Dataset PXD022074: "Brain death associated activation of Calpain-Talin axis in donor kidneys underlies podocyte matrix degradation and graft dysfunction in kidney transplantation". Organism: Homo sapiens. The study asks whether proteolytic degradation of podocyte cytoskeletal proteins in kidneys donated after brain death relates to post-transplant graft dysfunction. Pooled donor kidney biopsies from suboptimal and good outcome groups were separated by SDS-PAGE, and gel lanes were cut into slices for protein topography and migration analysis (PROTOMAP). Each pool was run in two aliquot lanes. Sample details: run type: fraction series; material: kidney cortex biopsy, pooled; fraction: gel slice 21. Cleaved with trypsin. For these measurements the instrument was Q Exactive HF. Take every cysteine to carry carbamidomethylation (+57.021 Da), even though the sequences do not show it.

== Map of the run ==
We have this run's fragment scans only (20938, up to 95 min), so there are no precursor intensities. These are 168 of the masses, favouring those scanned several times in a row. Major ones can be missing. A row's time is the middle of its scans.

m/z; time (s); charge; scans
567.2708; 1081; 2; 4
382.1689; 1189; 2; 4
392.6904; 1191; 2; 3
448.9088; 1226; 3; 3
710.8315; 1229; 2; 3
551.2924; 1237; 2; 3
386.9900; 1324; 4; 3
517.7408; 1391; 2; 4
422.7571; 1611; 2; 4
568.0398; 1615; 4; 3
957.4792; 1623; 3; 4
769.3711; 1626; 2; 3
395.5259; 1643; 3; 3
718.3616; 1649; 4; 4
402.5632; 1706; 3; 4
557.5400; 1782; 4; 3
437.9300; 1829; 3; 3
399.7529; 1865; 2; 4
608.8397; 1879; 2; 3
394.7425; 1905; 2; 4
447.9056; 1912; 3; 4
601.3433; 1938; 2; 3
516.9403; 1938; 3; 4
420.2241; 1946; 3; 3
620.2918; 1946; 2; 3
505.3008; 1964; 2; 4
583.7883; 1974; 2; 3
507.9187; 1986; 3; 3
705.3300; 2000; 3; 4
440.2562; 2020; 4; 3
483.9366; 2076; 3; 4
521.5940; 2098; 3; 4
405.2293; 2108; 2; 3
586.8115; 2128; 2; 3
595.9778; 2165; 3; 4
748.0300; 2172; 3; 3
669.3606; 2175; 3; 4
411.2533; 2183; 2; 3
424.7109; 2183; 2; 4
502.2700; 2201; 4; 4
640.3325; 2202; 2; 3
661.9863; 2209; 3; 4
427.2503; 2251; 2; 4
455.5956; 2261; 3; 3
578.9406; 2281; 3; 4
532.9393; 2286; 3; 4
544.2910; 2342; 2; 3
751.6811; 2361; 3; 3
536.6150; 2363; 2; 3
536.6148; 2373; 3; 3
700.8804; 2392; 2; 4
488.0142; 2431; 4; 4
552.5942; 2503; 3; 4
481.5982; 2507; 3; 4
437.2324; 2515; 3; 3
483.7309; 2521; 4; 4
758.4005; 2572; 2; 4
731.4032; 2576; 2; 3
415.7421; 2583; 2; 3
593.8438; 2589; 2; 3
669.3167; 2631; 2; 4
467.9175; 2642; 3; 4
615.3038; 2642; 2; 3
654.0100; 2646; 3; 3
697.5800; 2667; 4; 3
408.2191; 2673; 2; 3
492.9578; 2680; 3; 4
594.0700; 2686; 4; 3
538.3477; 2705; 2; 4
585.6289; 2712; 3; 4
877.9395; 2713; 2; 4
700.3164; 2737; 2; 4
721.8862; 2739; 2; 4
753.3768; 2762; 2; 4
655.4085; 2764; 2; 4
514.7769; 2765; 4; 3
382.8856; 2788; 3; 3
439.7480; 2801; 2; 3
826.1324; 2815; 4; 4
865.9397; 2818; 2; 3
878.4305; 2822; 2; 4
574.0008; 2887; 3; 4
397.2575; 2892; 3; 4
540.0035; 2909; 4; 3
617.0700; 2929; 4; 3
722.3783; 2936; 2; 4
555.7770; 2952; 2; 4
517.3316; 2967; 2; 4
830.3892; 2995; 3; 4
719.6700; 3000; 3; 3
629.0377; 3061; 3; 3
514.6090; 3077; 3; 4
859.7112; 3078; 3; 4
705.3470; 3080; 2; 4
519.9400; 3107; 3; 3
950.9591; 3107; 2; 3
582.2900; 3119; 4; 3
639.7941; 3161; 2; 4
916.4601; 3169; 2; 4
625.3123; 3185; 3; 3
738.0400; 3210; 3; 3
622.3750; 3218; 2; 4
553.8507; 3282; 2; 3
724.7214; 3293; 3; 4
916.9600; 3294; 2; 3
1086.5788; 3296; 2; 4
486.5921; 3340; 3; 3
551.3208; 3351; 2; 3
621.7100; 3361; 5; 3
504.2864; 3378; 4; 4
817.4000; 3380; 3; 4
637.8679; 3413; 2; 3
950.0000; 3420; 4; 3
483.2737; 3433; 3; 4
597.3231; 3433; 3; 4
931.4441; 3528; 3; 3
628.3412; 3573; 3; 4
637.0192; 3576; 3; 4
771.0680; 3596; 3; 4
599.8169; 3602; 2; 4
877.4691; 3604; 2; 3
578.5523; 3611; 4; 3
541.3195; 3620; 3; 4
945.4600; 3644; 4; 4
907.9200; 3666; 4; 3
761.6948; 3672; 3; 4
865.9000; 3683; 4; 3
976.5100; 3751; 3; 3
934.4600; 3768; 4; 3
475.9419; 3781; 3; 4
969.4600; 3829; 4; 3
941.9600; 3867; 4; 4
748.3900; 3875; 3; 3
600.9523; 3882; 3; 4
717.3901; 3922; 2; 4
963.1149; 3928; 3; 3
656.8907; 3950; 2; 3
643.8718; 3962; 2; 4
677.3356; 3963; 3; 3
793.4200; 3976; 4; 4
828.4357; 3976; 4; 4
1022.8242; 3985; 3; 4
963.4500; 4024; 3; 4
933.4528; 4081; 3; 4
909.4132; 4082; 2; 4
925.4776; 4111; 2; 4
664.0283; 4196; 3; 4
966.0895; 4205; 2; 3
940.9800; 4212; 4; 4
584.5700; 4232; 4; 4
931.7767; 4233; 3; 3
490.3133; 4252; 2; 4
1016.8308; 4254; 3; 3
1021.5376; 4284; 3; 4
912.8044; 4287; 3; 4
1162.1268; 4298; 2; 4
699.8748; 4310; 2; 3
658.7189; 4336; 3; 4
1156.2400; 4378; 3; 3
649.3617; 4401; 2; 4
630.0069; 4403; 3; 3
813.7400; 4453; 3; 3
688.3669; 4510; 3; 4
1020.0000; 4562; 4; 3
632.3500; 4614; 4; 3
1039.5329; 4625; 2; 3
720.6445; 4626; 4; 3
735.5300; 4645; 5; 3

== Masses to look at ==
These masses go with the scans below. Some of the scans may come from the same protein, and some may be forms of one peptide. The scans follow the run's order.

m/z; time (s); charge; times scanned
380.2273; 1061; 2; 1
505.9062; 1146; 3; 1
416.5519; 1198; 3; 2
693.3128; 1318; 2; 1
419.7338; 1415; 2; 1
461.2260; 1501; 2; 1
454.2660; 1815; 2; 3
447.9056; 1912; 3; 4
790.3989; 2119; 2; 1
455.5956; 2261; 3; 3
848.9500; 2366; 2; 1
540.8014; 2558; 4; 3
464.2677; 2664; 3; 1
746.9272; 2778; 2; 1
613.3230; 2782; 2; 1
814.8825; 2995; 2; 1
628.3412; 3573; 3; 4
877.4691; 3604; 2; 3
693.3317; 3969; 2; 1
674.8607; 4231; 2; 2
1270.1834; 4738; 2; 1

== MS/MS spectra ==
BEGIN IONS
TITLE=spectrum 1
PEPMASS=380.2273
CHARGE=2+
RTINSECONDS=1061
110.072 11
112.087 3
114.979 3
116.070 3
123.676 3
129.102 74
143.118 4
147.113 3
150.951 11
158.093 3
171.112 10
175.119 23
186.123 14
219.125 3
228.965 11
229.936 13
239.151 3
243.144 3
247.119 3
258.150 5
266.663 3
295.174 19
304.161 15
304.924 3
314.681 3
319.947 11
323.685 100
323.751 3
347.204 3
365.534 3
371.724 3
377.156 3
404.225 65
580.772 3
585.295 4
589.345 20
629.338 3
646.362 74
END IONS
Peak identities:
  175.119 y1 +R
  347.204 y3 +TA
  404.225 y4 +G
  266.663 y5++ +K
  589.345 y6 +G
  295.174 y6++
  646.362 y7 +G
  323.685 y7++
  171.112 b2 +IG
  158.093 y1-NH3
  258.150 y5-NH3++
  629.338 y7-NH3
  314.681 y7-H2O++
  143.118 a2
  186.123 internal-GK
  243.144 internal-GGK
  112.087 immonium R-NH3
ID: IGGKGTAR
Chance of being right: 99%
Protein: Transcription factor BTF3 (BTF3, P20290) (or a close relative)

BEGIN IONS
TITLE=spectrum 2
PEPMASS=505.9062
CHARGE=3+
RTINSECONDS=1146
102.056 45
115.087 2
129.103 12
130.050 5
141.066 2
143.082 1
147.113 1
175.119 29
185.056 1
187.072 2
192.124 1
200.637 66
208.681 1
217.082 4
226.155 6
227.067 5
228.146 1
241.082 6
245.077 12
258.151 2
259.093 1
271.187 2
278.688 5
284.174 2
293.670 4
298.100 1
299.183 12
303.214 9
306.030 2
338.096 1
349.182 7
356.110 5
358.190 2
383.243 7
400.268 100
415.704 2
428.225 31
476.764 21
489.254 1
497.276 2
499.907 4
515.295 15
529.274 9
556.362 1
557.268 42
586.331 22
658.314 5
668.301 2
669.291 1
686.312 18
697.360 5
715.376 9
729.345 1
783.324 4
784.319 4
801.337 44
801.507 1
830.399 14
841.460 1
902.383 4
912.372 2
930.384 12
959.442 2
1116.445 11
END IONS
Peak identities:
  175.119 y1 +R
  303.214 y2 +K
  400.268 y3 +P
  200.637 y3++
  515.295 y4 +D
  258.151 y4++
  586.331 y5 +A
  293.670 y5++
  715.376 y6 +E
  358.190 y6++
  830.399 y7 +D
  415.704 y7++
  959.442 y8 +E
  228.146 b2 +RA
  299.183 b3 +A
  428.225 b4 +E
  557.268 b5 +E
  686.312 b6 +E
  801.337 b7 +D
  930.384 b8 +E
  1116.445 b10 +AD
  383.243 y3-NH3
  192.124 y3-NH3++
  697.360 y6-H2O
  349.182 y6-H2O++
  668.301 b6-H2O
  669.291 b6-NH3
  783.324 b7-H2O
  912.372 b8-H2O
  271.187 a3
  529.274 a5
  658.314 a6
  902.383 a8
  499.907 p-H2O+++
  115.087 internal-AA-CO
  143.082 internal-AA
  187.072 internal-AD
  217.082 internal-ED-CO
  226.155 internal-PK
  227.067 internal-ED-H2O
  241.082 internal-EE-H2O
  245.077 internal-ED
  259.093 internal-EE
  102.056 immonium E
ID: RAAEEEDEADPKR
Chance of being right: 99%
Protein: Parathymosin (PTMS, P20962)

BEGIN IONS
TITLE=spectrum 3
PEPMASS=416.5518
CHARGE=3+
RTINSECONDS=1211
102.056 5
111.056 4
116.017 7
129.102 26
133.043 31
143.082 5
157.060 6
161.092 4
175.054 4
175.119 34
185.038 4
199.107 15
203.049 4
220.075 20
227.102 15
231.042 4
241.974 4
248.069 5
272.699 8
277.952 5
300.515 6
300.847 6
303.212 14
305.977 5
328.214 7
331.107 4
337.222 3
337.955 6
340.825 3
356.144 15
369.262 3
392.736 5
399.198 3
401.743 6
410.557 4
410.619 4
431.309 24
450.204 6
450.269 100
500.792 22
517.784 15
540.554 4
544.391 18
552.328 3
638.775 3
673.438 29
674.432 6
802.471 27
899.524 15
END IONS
Peak identities:
  175.119 y1 +R
  303.212 y2 +K
  431.309 y3 +K
  544.391 y4 +I
  272.699 y4++
  673.438 y5 +E
  337.222 y5++
  802.471 y6 +E
  401.743 y6++
  899.524 y7 +P
  450.269 y7++
  300.515 y7+++
  500.792 y8++ +T
  248.069 b2 +CS
  328.214 y5-H2O++
  392.736 y6-H2O++
  331.107 b3-H2O
  133.043 a1
  220.075 a2
  199.107 internal-TP
  227.102 internal-PE
  356.144 internal-PEE
  102.056 immonium E
  300.847 y7+++ M+1
ID: CSTPEEIKKR
Chance of being right: 99%
Protein: Destrin (DSTN, P60981)

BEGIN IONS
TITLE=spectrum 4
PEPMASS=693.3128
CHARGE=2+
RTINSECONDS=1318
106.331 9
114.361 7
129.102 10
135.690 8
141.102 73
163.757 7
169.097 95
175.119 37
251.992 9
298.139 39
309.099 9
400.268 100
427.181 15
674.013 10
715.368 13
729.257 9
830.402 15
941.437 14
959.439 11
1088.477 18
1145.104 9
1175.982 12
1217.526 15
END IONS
Against scan 2, this peptide measures about 130.09 Da lighter. Shared peaks include that scan's y1, y3, y6, y7 and y8. Moved by the same mass: scan 2's b3 to 169.097 (b2 here), b4 to 298.139 (b3 here), b5 to 427.181 (b4 here).
Peak identities:
  175.119 y1 +R
  400.268 y3 +PK
  715.368 y6 +EAD
  830.402 y7 +D
  959.439 y8 +E
  1088.477 y9 +E
  1217.526 y10 +E
  169.097 b2 +(+26.02)-AA
  298.139 b3 +E
  427.181 b4 +E
  941.437 y8-H2O
  141.102 a2
ID: (+26.02)-AAEEEDEADPKR
Chance of being right: 85%
Protein: Parathymosin (PTMS, P20962)

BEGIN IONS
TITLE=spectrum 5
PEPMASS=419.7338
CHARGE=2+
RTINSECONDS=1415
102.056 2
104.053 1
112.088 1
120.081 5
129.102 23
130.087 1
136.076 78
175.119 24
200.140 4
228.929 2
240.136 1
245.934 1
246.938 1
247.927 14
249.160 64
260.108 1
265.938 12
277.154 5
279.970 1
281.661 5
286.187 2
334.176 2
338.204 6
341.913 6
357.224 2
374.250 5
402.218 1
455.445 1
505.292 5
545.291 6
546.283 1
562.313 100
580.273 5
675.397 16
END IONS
Peak identities:
  175.119 y1 +R
  374.250 y3 +AK
  505.292 y4 +M
  562.313 y5 +G
  281.661 y5++
  675.397 y6 +I
  338.204 y6++
  277.154 b2 +YI
  334.176 b3 +G
  286.187 y2-NH3
  357.224 y3-NH3
  545.291 y5-NH3
  249.160 a2
  200.140 internal-AK
  260.108 internal-GMA
  104.053 immonium M
  112.088 immonium R-NH3
  136.076 immonium Y
ID: YIGMAKR
Chance of being right: 99%
Protein: ADP-ribosylation factor-like protein 6-interacting protein 1 (ARL6IP1, Q15041)

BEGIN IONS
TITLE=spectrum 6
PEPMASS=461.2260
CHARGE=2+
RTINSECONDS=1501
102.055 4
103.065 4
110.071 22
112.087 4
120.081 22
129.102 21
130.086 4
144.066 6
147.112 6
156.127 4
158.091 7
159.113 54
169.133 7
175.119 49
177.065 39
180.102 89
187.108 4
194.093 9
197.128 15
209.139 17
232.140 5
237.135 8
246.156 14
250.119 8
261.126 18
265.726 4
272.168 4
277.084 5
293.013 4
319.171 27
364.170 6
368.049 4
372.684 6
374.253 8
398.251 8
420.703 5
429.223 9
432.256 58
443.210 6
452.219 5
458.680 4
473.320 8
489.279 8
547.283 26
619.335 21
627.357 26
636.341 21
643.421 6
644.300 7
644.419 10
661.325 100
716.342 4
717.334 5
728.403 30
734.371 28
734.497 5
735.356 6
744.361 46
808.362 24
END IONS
Peak identities:
  175.119 y1 +R
  232.140 y2 +G
  319.171 y3 +S
  432.256 y4 +L
  547.283 y5 +D
  661.325 y6 +N
  808.362 y7 +M(+15.99)
  261.126 b2 +IM(+15.99)
  158.091 y1-NH3
  644.300 y6-NH3
  744.361 y7-CH4SO
  197.128 b2-CH4SO
  429.223 p-CH4SO++
  452.219 p-H2O++
  112.087 immonium R-NH3
ID: IM(+15.99)NDLSGR
Chance of being right: 99%
Protein: Receptor expression-enhancing protein 6 (REEP6, Q96HR9)

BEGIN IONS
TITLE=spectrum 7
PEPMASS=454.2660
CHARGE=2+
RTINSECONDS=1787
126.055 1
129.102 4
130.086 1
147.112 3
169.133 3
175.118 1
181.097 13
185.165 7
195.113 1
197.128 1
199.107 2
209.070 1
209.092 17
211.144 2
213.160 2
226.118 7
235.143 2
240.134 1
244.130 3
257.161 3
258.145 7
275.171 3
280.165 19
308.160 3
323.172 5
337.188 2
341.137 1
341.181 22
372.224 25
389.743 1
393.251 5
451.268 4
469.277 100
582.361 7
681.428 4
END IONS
Peak identities:
  147.112 y1 +K
  275.171 y2 +Q
  372.224 y3 +P
  469.277 y4 +P
  235.143 y4++
  582.361 y5 +L
  681.428 y6 +V
  389.743 y7++ +P
  129.102 y1-H2O
  130.086 y1-NH3
  257.161 y2-H2O
  258.145 y2-NH3
  451.268 y4-H2O
  209.092 b2-H2O
  308.160 b3-H2O
  199.107 a2
  169.133 internal-PV-CO
  185.165 internal-VL-CO
  195.113 internal-PP
  197.128 internal-PV
  211.144 internal-LP
  213.160 internal-VL
  226.118 internal-PQ
  323.172 internal-PPQ
ID: EPVLPPQK
Chance of being right: 99%
Protein: NADH dehydrogenase [ubiquinone] 1 beta subcomplex subunit 6 (NDUFB6, O95139)

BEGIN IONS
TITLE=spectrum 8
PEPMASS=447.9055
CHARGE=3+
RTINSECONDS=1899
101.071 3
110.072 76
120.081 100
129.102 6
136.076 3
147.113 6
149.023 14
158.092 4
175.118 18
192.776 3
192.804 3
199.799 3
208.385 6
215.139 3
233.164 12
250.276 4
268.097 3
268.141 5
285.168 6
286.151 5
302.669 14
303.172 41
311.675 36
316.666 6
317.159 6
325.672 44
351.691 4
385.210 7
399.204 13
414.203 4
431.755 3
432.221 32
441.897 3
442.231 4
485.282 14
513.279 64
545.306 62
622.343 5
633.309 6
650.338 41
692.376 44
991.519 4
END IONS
Peak identities:
  175.118 y1 +R
  432.221 y3 +EQ
  545.306 y4 +L
  692.376 y5 +F
  285.168 b2 +QR
  513.279 b4 +VE
  650.338 b5 +H
  325.672 b5++
  399.204 b6++ +F
  158.092 y1-NH3
  286.151 y2-NH3
  414.203 y3-H2O
  268.141 b2-NH3
  633.309 b5-NH3
  316.666 b5-H2O++
  317.159 b5-NH3++
  101.071 a1
  485.282 a4
  622.343 a5
  441.897 p-H2O+++
  442.231 p-NH3+++
  110.072 immonium H
  120.081 immonium F
ID: QRVEHFLEQR
Chance of being right: 99%
Protein: Receptor expression-enhancing protein 6 (REEP6, Q96HR9)

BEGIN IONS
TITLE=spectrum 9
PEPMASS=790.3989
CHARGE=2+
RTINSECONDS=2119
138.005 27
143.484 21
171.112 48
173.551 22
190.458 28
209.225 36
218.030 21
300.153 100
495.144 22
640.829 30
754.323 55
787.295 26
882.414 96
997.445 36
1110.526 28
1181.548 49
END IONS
Peak identities:
  754.323 y6
  882.414 y7 +K
  997.445 y8 +D
  1110.526 y9 +L
  171.112 b2 +VA
  300.153 b3 +E
ID: VAEVALDKGCSQFR
Chance of being right: 90%
Protein: Thialysine N-epsilon-acetyltransferase (SAT2, Q96F10)

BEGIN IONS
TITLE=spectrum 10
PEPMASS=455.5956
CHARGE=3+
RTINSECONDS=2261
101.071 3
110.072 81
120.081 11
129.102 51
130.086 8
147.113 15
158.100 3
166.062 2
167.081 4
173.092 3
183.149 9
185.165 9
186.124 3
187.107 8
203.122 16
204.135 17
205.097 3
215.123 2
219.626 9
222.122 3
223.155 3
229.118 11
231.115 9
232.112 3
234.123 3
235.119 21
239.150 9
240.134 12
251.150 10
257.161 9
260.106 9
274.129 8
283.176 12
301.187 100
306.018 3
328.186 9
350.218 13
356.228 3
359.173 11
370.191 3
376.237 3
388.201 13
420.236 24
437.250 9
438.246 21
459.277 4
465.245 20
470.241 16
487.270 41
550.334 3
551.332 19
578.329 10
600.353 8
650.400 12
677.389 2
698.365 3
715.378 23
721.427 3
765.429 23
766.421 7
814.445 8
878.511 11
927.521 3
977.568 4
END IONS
Peak identities:
  147.113 y1 +K
  204.135 y2 +G
  301.187 y3 +P
  438.246 y4 +H
  219.626 y4++
  551.332 y5 +L
  650.400 y6 +V
  765.429 y7 +D
  878.511 y8 +I
  977.568 y9 +V
  257.161 b2 +KQ
  388.201 b3 +M
  487.270 b4 +V
  600.353 b5 +I
  715.378 b6 +D
  814.445 b7 +V
  927.521 b8 +L
  129.102 y1-H2O
  130.086 y1-NH3
  186.124 y2-H2O
  187.107 y2-NH3
  283.176 y3-H2O
  420.236 y4-H2O
  239.150 b2-H2O
  240.134 b2-NH3
  120.081 b2-H2O++
  370.191 b3-H2O
  470.241 b4-NH3
  459.277 a4
  203.122 internal-MV-CO
  223.155 internal-LH-CO
  229.118 internal-ID
  231.115 internal-MV
  232.112 internal-QM-CO
  235.119 internal-HP
  251.150 internal-LH
  260.106 internal-QM
  328.186 internal-VID
  350.218 internal-VLH
  359.173 internal-QMV
  465.245 internal-DVLH
  101.071 immonium Q
  110.072 immonium H
ID: KQMVIDVLHPGK
Chance of being right: 99%
Protein: Small ribosomal subunit protein eS24 (RPS24, P62847)

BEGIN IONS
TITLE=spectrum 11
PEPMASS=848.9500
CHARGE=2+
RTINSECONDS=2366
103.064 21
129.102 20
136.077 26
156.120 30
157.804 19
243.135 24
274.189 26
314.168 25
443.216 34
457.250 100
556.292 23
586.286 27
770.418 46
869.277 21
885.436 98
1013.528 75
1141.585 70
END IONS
Peak identities:
  457.250 y4
  586.286 y5 +E
  770.418 y7 +AL
  885.436 y8 +D
  1013.528 y9 +K
  1141.585 y10 +Q
  314.168 b3 +AEL
  556.292 b5 +EI
ID: AELEIQKDALEPGQR
Chance of being right: 99%
Protein: Adenine phosphoribosyltransferase (APRT, P07741)

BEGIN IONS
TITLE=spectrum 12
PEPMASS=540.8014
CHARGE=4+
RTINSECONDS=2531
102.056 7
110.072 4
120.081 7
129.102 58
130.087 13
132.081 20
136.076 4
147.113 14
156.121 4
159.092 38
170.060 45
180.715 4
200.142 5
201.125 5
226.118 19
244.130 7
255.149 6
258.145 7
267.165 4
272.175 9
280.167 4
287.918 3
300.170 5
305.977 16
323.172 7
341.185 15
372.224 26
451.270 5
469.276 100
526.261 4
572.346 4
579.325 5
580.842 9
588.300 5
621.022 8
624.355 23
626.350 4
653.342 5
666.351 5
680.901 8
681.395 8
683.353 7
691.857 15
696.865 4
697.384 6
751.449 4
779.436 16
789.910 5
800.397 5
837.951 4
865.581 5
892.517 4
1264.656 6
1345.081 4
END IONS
Against scan 7, this peptide measures about 1252.66 Da heavier. Recurring here: scan 7's y1, y3 and y4.
Peak identities:
  147.113 y1 +K
  372.224 y3 +PQ
  469.276 y4 +P
  580.842 y10++
  624.355 y11++ +S
  680.901 y12++ +L
  300.170 b2 +WL
  800.397 b6
  691.857 b11++
  789.910 b13++ +PV
  129.102 y1-H2O
  130.087 y1-NH3
  258.145 y2-NH3
  526.261 b4-NH3
  653.342 b5-H2O
  837.951 b14-NH3++
  272.175 a2
  201.125 internal-LS
  226.118 internal-PQ
  244.130 internal-KD
  323.172 internal-PPQ
  579.325 internal-PREPV
  102.056 immonium E
  159.092 immonium W
ID: WLKDQELSPREPVLPPQK
Chance of being right: 99%
Protein: NADH dehydrogenase [ubiquinone] 1 beta subcomplex subunit 6 (NDUFB6, O95139)

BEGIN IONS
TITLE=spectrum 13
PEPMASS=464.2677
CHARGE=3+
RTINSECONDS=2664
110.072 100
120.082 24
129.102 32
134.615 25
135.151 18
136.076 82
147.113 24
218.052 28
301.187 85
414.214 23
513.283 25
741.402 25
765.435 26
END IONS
Against scan 10, the neutral mass is about 26.02 Da heavier. The peaks in common include that scan's y1, y3 and y7. Shifted by that mass: that scan's b3 to 414.214, b4 to 513.283, b6 to 741.402.
Peak identities:
  147.113 y1 +K
  301.187 y3 +PG
  765.435 y7
  414.214 b3 +(+26.02)-KQM
  513.283 b4 +V
  741.402 b6 +ID
  129.102 y1-H2O
  110.072 immonium H
ID: (+26.02)-KQMVIDVLHPGK
Chance of being right: 75%
Protein: Small ribosomal subunit protein eS24 (RPS24, P62847), if the peptide is right

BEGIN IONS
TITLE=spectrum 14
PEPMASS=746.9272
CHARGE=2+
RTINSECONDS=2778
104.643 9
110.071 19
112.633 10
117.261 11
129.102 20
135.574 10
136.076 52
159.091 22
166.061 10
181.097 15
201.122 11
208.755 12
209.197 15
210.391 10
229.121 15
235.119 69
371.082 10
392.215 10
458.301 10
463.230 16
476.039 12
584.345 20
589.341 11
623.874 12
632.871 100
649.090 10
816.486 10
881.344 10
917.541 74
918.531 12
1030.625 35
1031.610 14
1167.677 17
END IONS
Peak identities:
  816.486 y7
  917.541 y8 +T
  1030.625 y9 +I
  1167.677 y10 +H
  584.345 y10++
  632.871 y11++ +P
  229.121 b2 +DL
  463.230 b4 +PH
  129.102 y1-H2O
  623.874 y11-H2O++
  201.122 a2
  235.119 internal-PH
  110.071 immonium H
ID: DLPHITVDRLVSK
Chance of being right: 90%
Protein: Matrilysin (MMP7, P09237)

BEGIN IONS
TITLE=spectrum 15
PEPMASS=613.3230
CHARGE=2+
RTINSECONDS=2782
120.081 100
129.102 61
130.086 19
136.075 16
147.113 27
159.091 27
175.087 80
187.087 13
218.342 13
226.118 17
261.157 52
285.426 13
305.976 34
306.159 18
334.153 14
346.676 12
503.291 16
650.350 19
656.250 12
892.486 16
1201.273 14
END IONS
Peak identities:
  147.113 y1 +K
  261.157 y2 +N
  503.291 y4 +LE
  650.350 y5 +F
  892.486 y7 +NK
  334.153 b2 +FW
  129.102 y1-H2O
  130.086 y1-NH3
  306.159 a2
  120.081 immonium F
  159.091 immonium W
ID: FWNKFLENK
Chance of being right: 99%
Protein: NADH dehydrogenase [ubiquinone] 1 beta subcomplex subunit 6 (NDUFB6, O95139)

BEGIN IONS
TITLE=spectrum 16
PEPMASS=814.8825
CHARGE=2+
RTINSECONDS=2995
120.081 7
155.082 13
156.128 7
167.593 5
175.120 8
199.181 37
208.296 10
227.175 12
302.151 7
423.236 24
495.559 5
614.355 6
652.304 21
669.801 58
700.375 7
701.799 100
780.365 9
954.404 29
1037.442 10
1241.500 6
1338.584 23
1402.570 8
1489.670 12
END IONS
Peak identities: no ion series assigned
ID: unknown

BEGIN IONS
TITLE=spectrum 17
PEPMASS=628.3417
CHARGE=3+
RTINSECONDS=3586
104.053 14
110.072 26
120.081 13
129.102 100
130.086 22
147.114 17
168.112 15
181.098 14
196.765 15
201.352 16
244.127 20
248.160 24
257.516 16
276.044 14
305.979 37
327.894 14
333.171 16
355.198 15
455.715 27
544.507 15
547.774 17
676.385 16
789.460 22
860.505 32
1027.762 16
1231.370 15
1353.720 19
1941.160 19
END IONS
Peak identities:
  147.114 y1 +K
  248.160 y2 +T
  676.385 y6
  789.460 y7 +L
  860.505 y8 +A
  244.127 b2 +KN(+0.98)
  333.171 b7++
  455.715 b9++ +MN
  547.774 b11++ +IA
  129.102 y1-H2O
  130.086 y1-NH3
  104.053 immonium M
  110.072 immonium H
ID: KN(+0.98)GGLGHMNIALLSDLTK
Chance of being right: 85%
Protein: Thioredoxin-dependent peroxide reductase, mitochondrial (PRDX3, P30048)

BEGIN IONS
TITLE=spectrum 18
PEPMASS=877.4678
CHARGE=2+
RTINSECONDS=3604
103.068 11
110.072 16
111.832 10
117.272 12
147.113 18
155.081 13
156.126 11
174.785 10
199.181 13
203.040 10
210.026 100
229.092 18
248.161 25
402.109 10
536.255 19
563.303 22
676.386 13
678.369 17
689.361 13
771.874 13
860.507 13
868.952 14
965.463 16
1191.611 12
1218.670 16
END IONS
Compared with scan 17, the neutral mass is about 129.08 Da lighter. Recurring here: scan 17's y1, y2, y6 and y8.
Peak identities:
  147.113 y1 +K
  248.161 y2 +T
  563.303 y5 +SDL
  676.386 y6 +L
  860.507 y8 +AL
  1218.670 y11 +MNI
  678.369 y12++ +H
  229.092 b3 +NGG
  536.255 b6 +LGH
  965.463 b10
  1191.611 b12 +LL
  868.952 p-NH3++
  110.072 immonium H
ID: NGGLGHMNIALLSDLTK
Chance of being right: 99%
Protein: Thioredoxin-dependent peroxide reductase, mitochondrial (PRDX3, P30048)

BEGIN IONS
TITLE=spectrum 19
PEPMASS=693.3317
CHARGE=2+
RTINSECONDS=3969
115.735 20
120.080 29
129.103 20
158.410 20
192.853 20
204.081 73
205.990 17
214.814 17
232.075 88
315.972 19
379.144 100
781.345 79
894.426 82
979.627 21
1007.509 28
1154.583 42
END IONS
Peak identities:
  781.345 y6
  894.426 y7 +L
  1007.509 y8 +L
  1154.583 y9 +F
  232.075 b2 +CA
  379.144 b3 +F
  204.081 a2
  120.080 immonium F
ID: CAFLLFCMAPR
Chance of being right: 90%
Protein: Receptor expression-enhancing protein 6 (REEP6, Q96HR9)

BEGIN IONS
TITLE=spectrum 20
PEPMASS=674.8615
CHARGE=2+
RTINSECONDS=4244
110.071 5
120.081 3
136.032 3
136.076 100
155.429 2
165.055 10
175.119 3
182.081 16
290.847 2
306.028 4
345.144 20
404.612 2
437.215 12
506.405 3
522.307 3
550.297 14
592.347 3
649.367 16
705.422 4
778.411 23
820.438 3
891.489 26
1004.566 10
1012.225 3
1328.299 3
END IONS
Peak identities:
  182.081 y1 +Y
  345.144 y2 +Y
  437.215 b4
  550.297 b5 +L
  649.367 b6 +V
  778.411 b7 +E
  891.489 b8 +L
  1004.566 b9 +L
  110.071 immonium H
  136.076 immonium Y
ID: ADIHLVELLYY
Chance of being right: 99%
Protein: Glutathione S-transferase A1 (GSTA1, P08263) (or a close relative)

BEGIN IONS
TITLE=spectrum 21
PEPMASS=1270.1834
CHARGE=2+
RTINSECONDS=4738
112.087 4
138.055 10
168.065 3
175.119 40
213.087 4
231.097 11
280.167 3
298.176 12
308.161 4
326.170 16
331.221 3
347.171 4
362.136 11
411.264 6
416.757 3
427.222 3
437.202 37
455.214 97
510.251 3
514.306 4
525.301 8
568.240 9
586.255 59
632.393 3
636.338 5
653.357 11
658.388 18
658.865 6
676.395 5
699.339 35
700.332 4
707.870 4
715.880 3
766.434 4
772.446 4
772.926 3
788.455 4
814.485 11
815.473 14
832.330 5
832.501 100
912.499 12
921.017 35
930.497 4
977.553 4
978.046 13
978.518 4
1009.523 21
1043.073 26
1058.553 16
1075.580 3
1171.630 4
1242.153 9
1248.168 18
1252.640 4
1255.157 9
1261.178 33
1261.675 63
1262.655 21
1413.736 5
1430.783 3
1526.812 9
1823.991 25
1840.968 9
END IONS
Peak identities:
  175.119 y1 +R
  331.221 y2 +R
  632.393 y5 +TSL
  832.501 y7 +SL
  1075.580 y10 +GAD
  658.865 y12++ +QL
  1430.783 y13 +N
  715.880 y13++
  772.446 y14++ +L
  921.017 y17++ +PSI
  977.553 y18++ +L
  1043.073 y19++ +M
  326.170 b3 +(-17.03)-QLT
  455.214 b4 +E
  586.255 b5 +M
  699.339 b6 +L
  514.306 y4-NH3
  814.485 y7-H2O
  815.473 y7-NH3
  930.497 y8-NH3
  1058.553 y10-NH3
  1171.630 y11-NH3
  1413.736 y13-NH3
  1526.812 y14-NH3
  1823.991 y17-NH3
  912.499 y17-NH3++
  308.161 b3-H2O
  437.202 b4-H2O
  568.240 b5-H2O
  298.176 a3
  427.222 a4
  1261.178 p-H2O++
  1261.675 p-NH3++
  213.087 internal-TE-H2O
  231.097 internal-TE
  362.136 internal-TEM
  411.264 internal-LPSI
  525.301 internal-PSILN
  112.087 immonium R-NH3
ID: (-17.03)-QLTEMLPSILNQLGADSLTSLRR
Chance of being right: 99%
Protein: Transcription factor BTF3 (BTF3, P20290)

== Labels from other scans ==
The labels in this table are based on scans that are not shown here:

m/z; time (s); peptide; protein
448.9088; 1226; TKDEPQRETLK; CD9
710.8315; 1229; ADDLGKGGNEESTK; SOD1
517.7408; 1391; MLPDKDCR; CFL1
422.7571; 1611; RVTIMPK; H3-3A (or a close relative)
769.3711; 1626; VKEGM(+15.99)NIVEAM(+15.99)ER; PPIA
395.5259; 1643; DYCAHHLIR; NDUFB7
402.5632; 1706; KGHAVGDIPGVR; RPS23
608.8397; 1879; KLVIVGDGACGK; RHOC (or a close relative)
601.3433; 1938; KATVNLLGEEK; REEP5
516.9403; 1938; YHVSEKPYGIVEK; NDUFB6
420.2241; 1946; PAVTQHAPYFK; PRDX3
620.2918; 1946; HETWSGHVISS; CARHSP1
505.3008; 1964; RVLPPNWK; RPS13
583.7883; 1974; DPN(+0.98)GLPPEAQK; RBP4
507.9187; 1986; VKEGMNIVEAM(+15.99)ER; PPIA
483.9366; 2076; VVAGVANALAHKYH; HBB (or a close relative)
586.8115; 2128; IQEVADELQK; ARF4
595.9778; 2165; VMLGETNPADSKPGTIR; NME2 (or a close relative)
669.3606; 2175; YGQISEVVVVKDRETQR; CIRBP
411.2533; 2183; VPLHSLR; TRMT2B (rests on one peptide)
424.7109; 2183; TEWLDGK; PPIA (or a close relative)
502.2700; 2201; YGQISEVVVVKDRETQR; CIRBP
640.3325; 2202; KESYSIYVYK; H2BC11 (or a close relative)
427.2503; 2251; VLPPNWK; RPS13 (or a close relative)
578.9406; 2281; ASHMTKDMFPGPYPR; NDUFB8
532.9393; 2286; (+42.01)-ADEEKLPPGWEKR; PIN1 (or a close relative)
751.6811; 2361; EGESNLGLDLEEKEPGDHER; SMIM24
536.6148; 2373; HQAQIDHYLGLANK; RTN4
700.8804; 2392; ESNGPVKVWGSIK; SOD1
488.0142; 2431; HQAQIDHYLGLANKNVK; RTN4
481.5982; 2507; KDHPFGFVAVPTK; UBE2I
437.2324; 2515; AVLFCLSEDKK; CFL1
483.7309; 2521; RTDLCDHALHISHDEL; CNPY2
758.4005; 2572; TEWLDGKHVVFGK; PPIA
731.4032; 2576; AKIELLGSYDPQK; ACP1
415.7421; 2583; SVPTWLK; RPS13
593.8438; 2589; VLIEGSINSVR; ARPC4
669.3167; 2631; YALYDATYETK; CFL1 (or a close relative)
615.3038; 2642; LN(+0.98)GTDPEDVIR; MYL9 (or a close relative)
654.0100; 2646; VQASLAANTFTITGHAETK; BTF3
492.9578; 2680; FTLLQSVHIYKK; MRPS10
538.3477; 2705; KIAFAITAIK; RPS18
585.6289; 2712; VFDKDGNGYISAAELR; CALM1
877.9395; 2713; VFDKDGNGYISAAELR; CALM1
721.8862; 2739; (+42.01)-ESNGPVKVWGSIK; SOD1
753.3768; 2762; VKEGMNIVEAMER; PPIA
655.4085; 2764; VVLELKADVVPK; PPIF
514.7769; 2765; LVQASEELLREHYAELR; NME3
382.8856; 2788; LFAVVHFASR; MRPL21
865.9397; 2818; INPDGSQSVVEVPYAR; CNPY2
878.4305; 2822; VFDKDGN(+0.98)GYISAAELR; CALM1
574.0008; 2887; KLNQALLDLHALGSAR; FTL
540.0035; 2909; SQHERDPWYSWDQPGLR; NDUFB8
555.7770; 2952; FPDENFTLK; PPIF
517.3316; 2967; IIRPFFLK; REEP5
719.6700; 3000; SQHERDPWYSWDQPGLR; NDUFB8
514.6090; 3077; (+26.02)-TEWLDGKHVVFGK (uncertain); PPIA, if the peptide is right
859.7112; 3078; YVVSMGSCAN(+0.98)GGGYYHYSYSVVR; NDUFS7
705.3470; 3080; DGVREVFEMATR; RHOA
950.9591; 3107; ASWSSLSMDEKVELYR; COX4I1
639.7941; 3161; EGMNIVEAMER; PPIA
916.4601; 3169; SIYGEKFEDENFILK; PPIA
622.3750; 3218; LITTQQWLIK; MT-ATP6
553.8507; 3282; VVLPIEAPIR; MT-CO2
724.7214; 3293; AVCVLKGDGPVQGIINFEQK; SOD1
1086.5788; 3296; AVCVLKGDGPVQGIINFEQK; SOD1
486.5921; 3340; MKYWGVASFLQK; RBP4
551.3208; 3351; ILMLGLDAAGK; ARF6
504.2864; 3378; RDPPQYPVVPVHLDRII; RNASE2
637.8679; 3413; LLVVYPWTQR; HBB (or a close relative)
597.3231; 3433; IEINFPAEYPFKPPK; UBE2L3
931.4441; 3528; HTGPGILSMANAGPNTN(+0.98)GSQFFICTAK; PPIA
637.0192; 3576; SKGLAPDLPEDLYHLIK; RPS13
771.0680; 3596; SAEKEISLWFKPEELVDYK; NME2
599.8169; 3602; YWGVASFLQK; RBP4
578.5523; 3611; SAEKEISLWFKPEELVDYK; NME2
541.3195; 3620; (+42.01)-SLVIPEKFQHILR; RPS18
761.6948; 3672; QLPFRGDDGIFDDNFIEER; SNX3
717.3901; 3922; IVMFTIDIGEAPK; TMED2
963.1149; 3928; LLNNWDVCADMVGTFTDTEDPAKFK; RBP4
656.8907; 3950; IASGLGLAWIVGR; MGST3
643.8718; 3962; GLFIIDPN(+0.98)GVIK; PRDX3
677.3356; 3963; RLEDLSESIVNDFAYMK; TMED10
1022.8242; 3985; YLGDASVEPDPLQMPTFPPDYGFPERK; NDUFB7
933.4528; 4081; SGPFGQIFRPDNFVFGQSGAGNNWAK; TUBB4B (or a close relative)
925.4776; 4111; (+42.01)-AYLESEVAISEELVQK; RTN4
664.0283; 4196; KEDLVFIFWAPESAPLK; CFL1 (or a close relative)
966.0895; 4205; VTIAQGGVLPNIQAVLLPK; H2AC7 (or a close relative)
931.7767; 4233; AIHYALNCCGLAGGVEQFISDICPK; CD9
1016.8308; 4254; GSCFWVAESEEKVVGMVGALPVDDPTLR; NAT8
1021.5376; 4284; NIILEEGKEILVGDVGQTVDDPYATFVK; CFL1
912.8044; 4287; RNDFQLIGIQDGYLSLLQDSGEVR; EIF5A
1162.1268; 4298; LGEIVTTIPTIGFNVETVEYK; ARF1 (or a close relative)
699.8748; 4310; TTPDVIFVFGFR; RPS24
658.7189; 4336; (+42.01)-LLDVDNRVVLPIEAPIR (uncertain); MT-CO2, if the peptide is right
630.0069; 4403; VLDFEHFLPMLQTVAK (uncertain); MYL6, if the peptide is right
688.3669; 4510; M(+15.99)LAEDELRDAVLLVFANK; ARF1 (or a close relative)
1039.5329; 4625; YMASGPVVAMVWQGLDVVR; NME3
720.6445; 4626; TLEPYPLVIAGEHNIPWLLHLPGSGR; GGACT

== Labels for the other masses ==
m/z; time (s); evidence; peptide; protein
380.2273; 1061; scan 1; IGGKGTAR; BTF3 (or a close relative)
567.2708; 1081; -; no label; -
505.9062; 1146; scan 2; RAAEEEDEADPKR; PTMS
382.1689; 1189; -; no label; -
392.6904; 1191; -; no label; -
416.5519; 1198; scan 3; CSTPEEIKKR; DSTN
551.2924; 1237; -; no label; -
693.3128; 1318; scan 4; (+26.02)-AAEEEDEADPKR; PTMS
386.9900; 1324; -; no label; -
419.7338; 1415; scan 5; YIGMAKR; ARL6IP1
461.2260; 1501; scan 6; IM(+15.99)NDLSGR; REEP6
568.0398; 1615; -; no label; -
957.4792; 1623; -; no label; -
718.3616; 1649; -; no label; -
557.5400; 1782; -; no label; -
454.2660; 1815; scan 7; EPVLPPQK; NDUFB6
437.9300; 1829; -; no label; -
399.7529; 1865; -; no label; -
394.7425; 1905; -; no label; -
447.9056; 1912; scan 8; QRVEHFLEQR; REEP6
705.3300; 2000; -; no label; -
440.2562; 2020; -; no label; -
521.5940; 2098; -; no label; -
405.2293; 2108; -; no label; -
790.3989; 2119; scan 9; VAEVALDKGCSQFR; SAT2
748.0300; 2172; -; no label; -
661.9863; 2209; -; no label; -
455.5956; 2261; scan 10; KQMVIDVLHPGK; RPS24
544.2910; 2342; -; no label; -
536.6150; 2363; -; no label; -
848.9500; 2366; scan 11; AELEIQKDALEPGQR; APRT
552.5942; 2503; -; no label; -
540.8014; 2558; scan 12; WLKDQELSPREPVLPPQK; NDUFB6
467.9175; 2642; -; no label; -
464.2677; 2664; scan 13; (+26.02)-KQMVIDVLHPGK (uncertain); RPS24, if the peptide is right
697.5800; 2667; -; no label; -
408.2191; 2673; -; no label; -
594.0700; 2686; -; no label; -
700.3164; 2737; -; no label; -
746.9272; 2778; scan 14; DLPHITVDRLVSK; MMP7
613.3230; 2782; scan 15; FWNKFLENK; NDUFB6
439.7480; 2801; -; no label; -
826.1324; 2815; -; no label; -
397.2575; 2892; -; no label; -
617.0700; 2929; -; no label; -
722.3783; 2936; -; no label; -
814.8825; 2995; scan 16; no label; -
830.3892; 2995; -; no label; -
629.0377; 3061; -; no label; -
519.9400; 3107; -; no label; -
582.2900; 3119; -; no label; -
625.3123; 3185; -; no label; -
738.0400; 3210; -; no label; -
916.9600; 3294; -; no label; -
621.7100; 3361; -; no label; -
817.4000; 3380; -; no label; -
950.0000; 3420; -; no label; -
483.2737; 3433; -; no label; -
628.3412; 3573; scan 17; KN(+0.98)GGLGHMNIALLSDLTK; PRDX3
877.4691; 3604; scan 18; NGGLGHMNIALLSDLTK; PRDX3
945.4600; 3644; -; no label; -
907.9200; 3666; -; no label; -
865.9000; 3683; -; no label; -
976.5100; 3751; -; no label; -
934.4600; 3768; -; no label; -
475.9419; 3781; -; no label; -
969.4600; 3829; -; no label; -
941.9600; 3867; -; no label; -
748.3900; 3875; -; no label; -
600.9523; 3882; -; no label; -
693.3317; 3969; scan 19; CAFLLFCMAPR; REEP6
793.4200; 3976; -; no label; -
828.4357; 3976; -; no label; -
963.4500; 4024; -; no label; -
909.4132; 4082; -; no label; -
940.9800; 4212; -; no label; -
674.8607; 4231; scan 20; ADIHLVELLYY; GSTA1 (or a close relative)
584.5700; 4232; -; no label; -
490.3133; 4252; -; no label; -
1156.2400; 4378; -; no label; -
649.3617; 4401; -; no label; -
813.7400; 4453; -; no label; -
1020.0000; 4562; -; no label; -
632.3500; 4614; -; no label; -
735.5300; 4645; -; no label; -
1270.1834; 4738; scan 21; (-17.03)-QLTEMLPSILNQLGADSLTSLRR; BTF3

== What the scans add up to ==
- Scans 1 and 21: 2 peptides of Transcription factor BTF3 (BTF3, P20290). These scans cover residues 64-71 and 142-164 of its 206 residues. 1 of the peptides could also come from a close relative.
- Scans 2 and 4: 2 peptides of Parathymosin (PTMS, P20962). These scans cover residues 81-93 of its 102 residues.
- Scans 6, 8 and 19: 3 peptides of Receptor expression-enhancing protein 6 (REEP6, Q96HR9). These scans cover residues 6-15, 117-127 and 154-161 of its 211 residues.
- Scans 7, 12 and 15: 3 peptides of NADH dehydrogenase [ubiquinone] 1 beta subcomplex subunit 6 (NDUFB6, O95139). These scans cover residues 22-39 and 46-54 of its 128 residues.
- Scans 17 and 18: 2 peptides of Thioredoxin-dependent peroxide reductase, mitochondrial (PRDX3, P30048). These scans cover residues 149-166 of its 256 residues.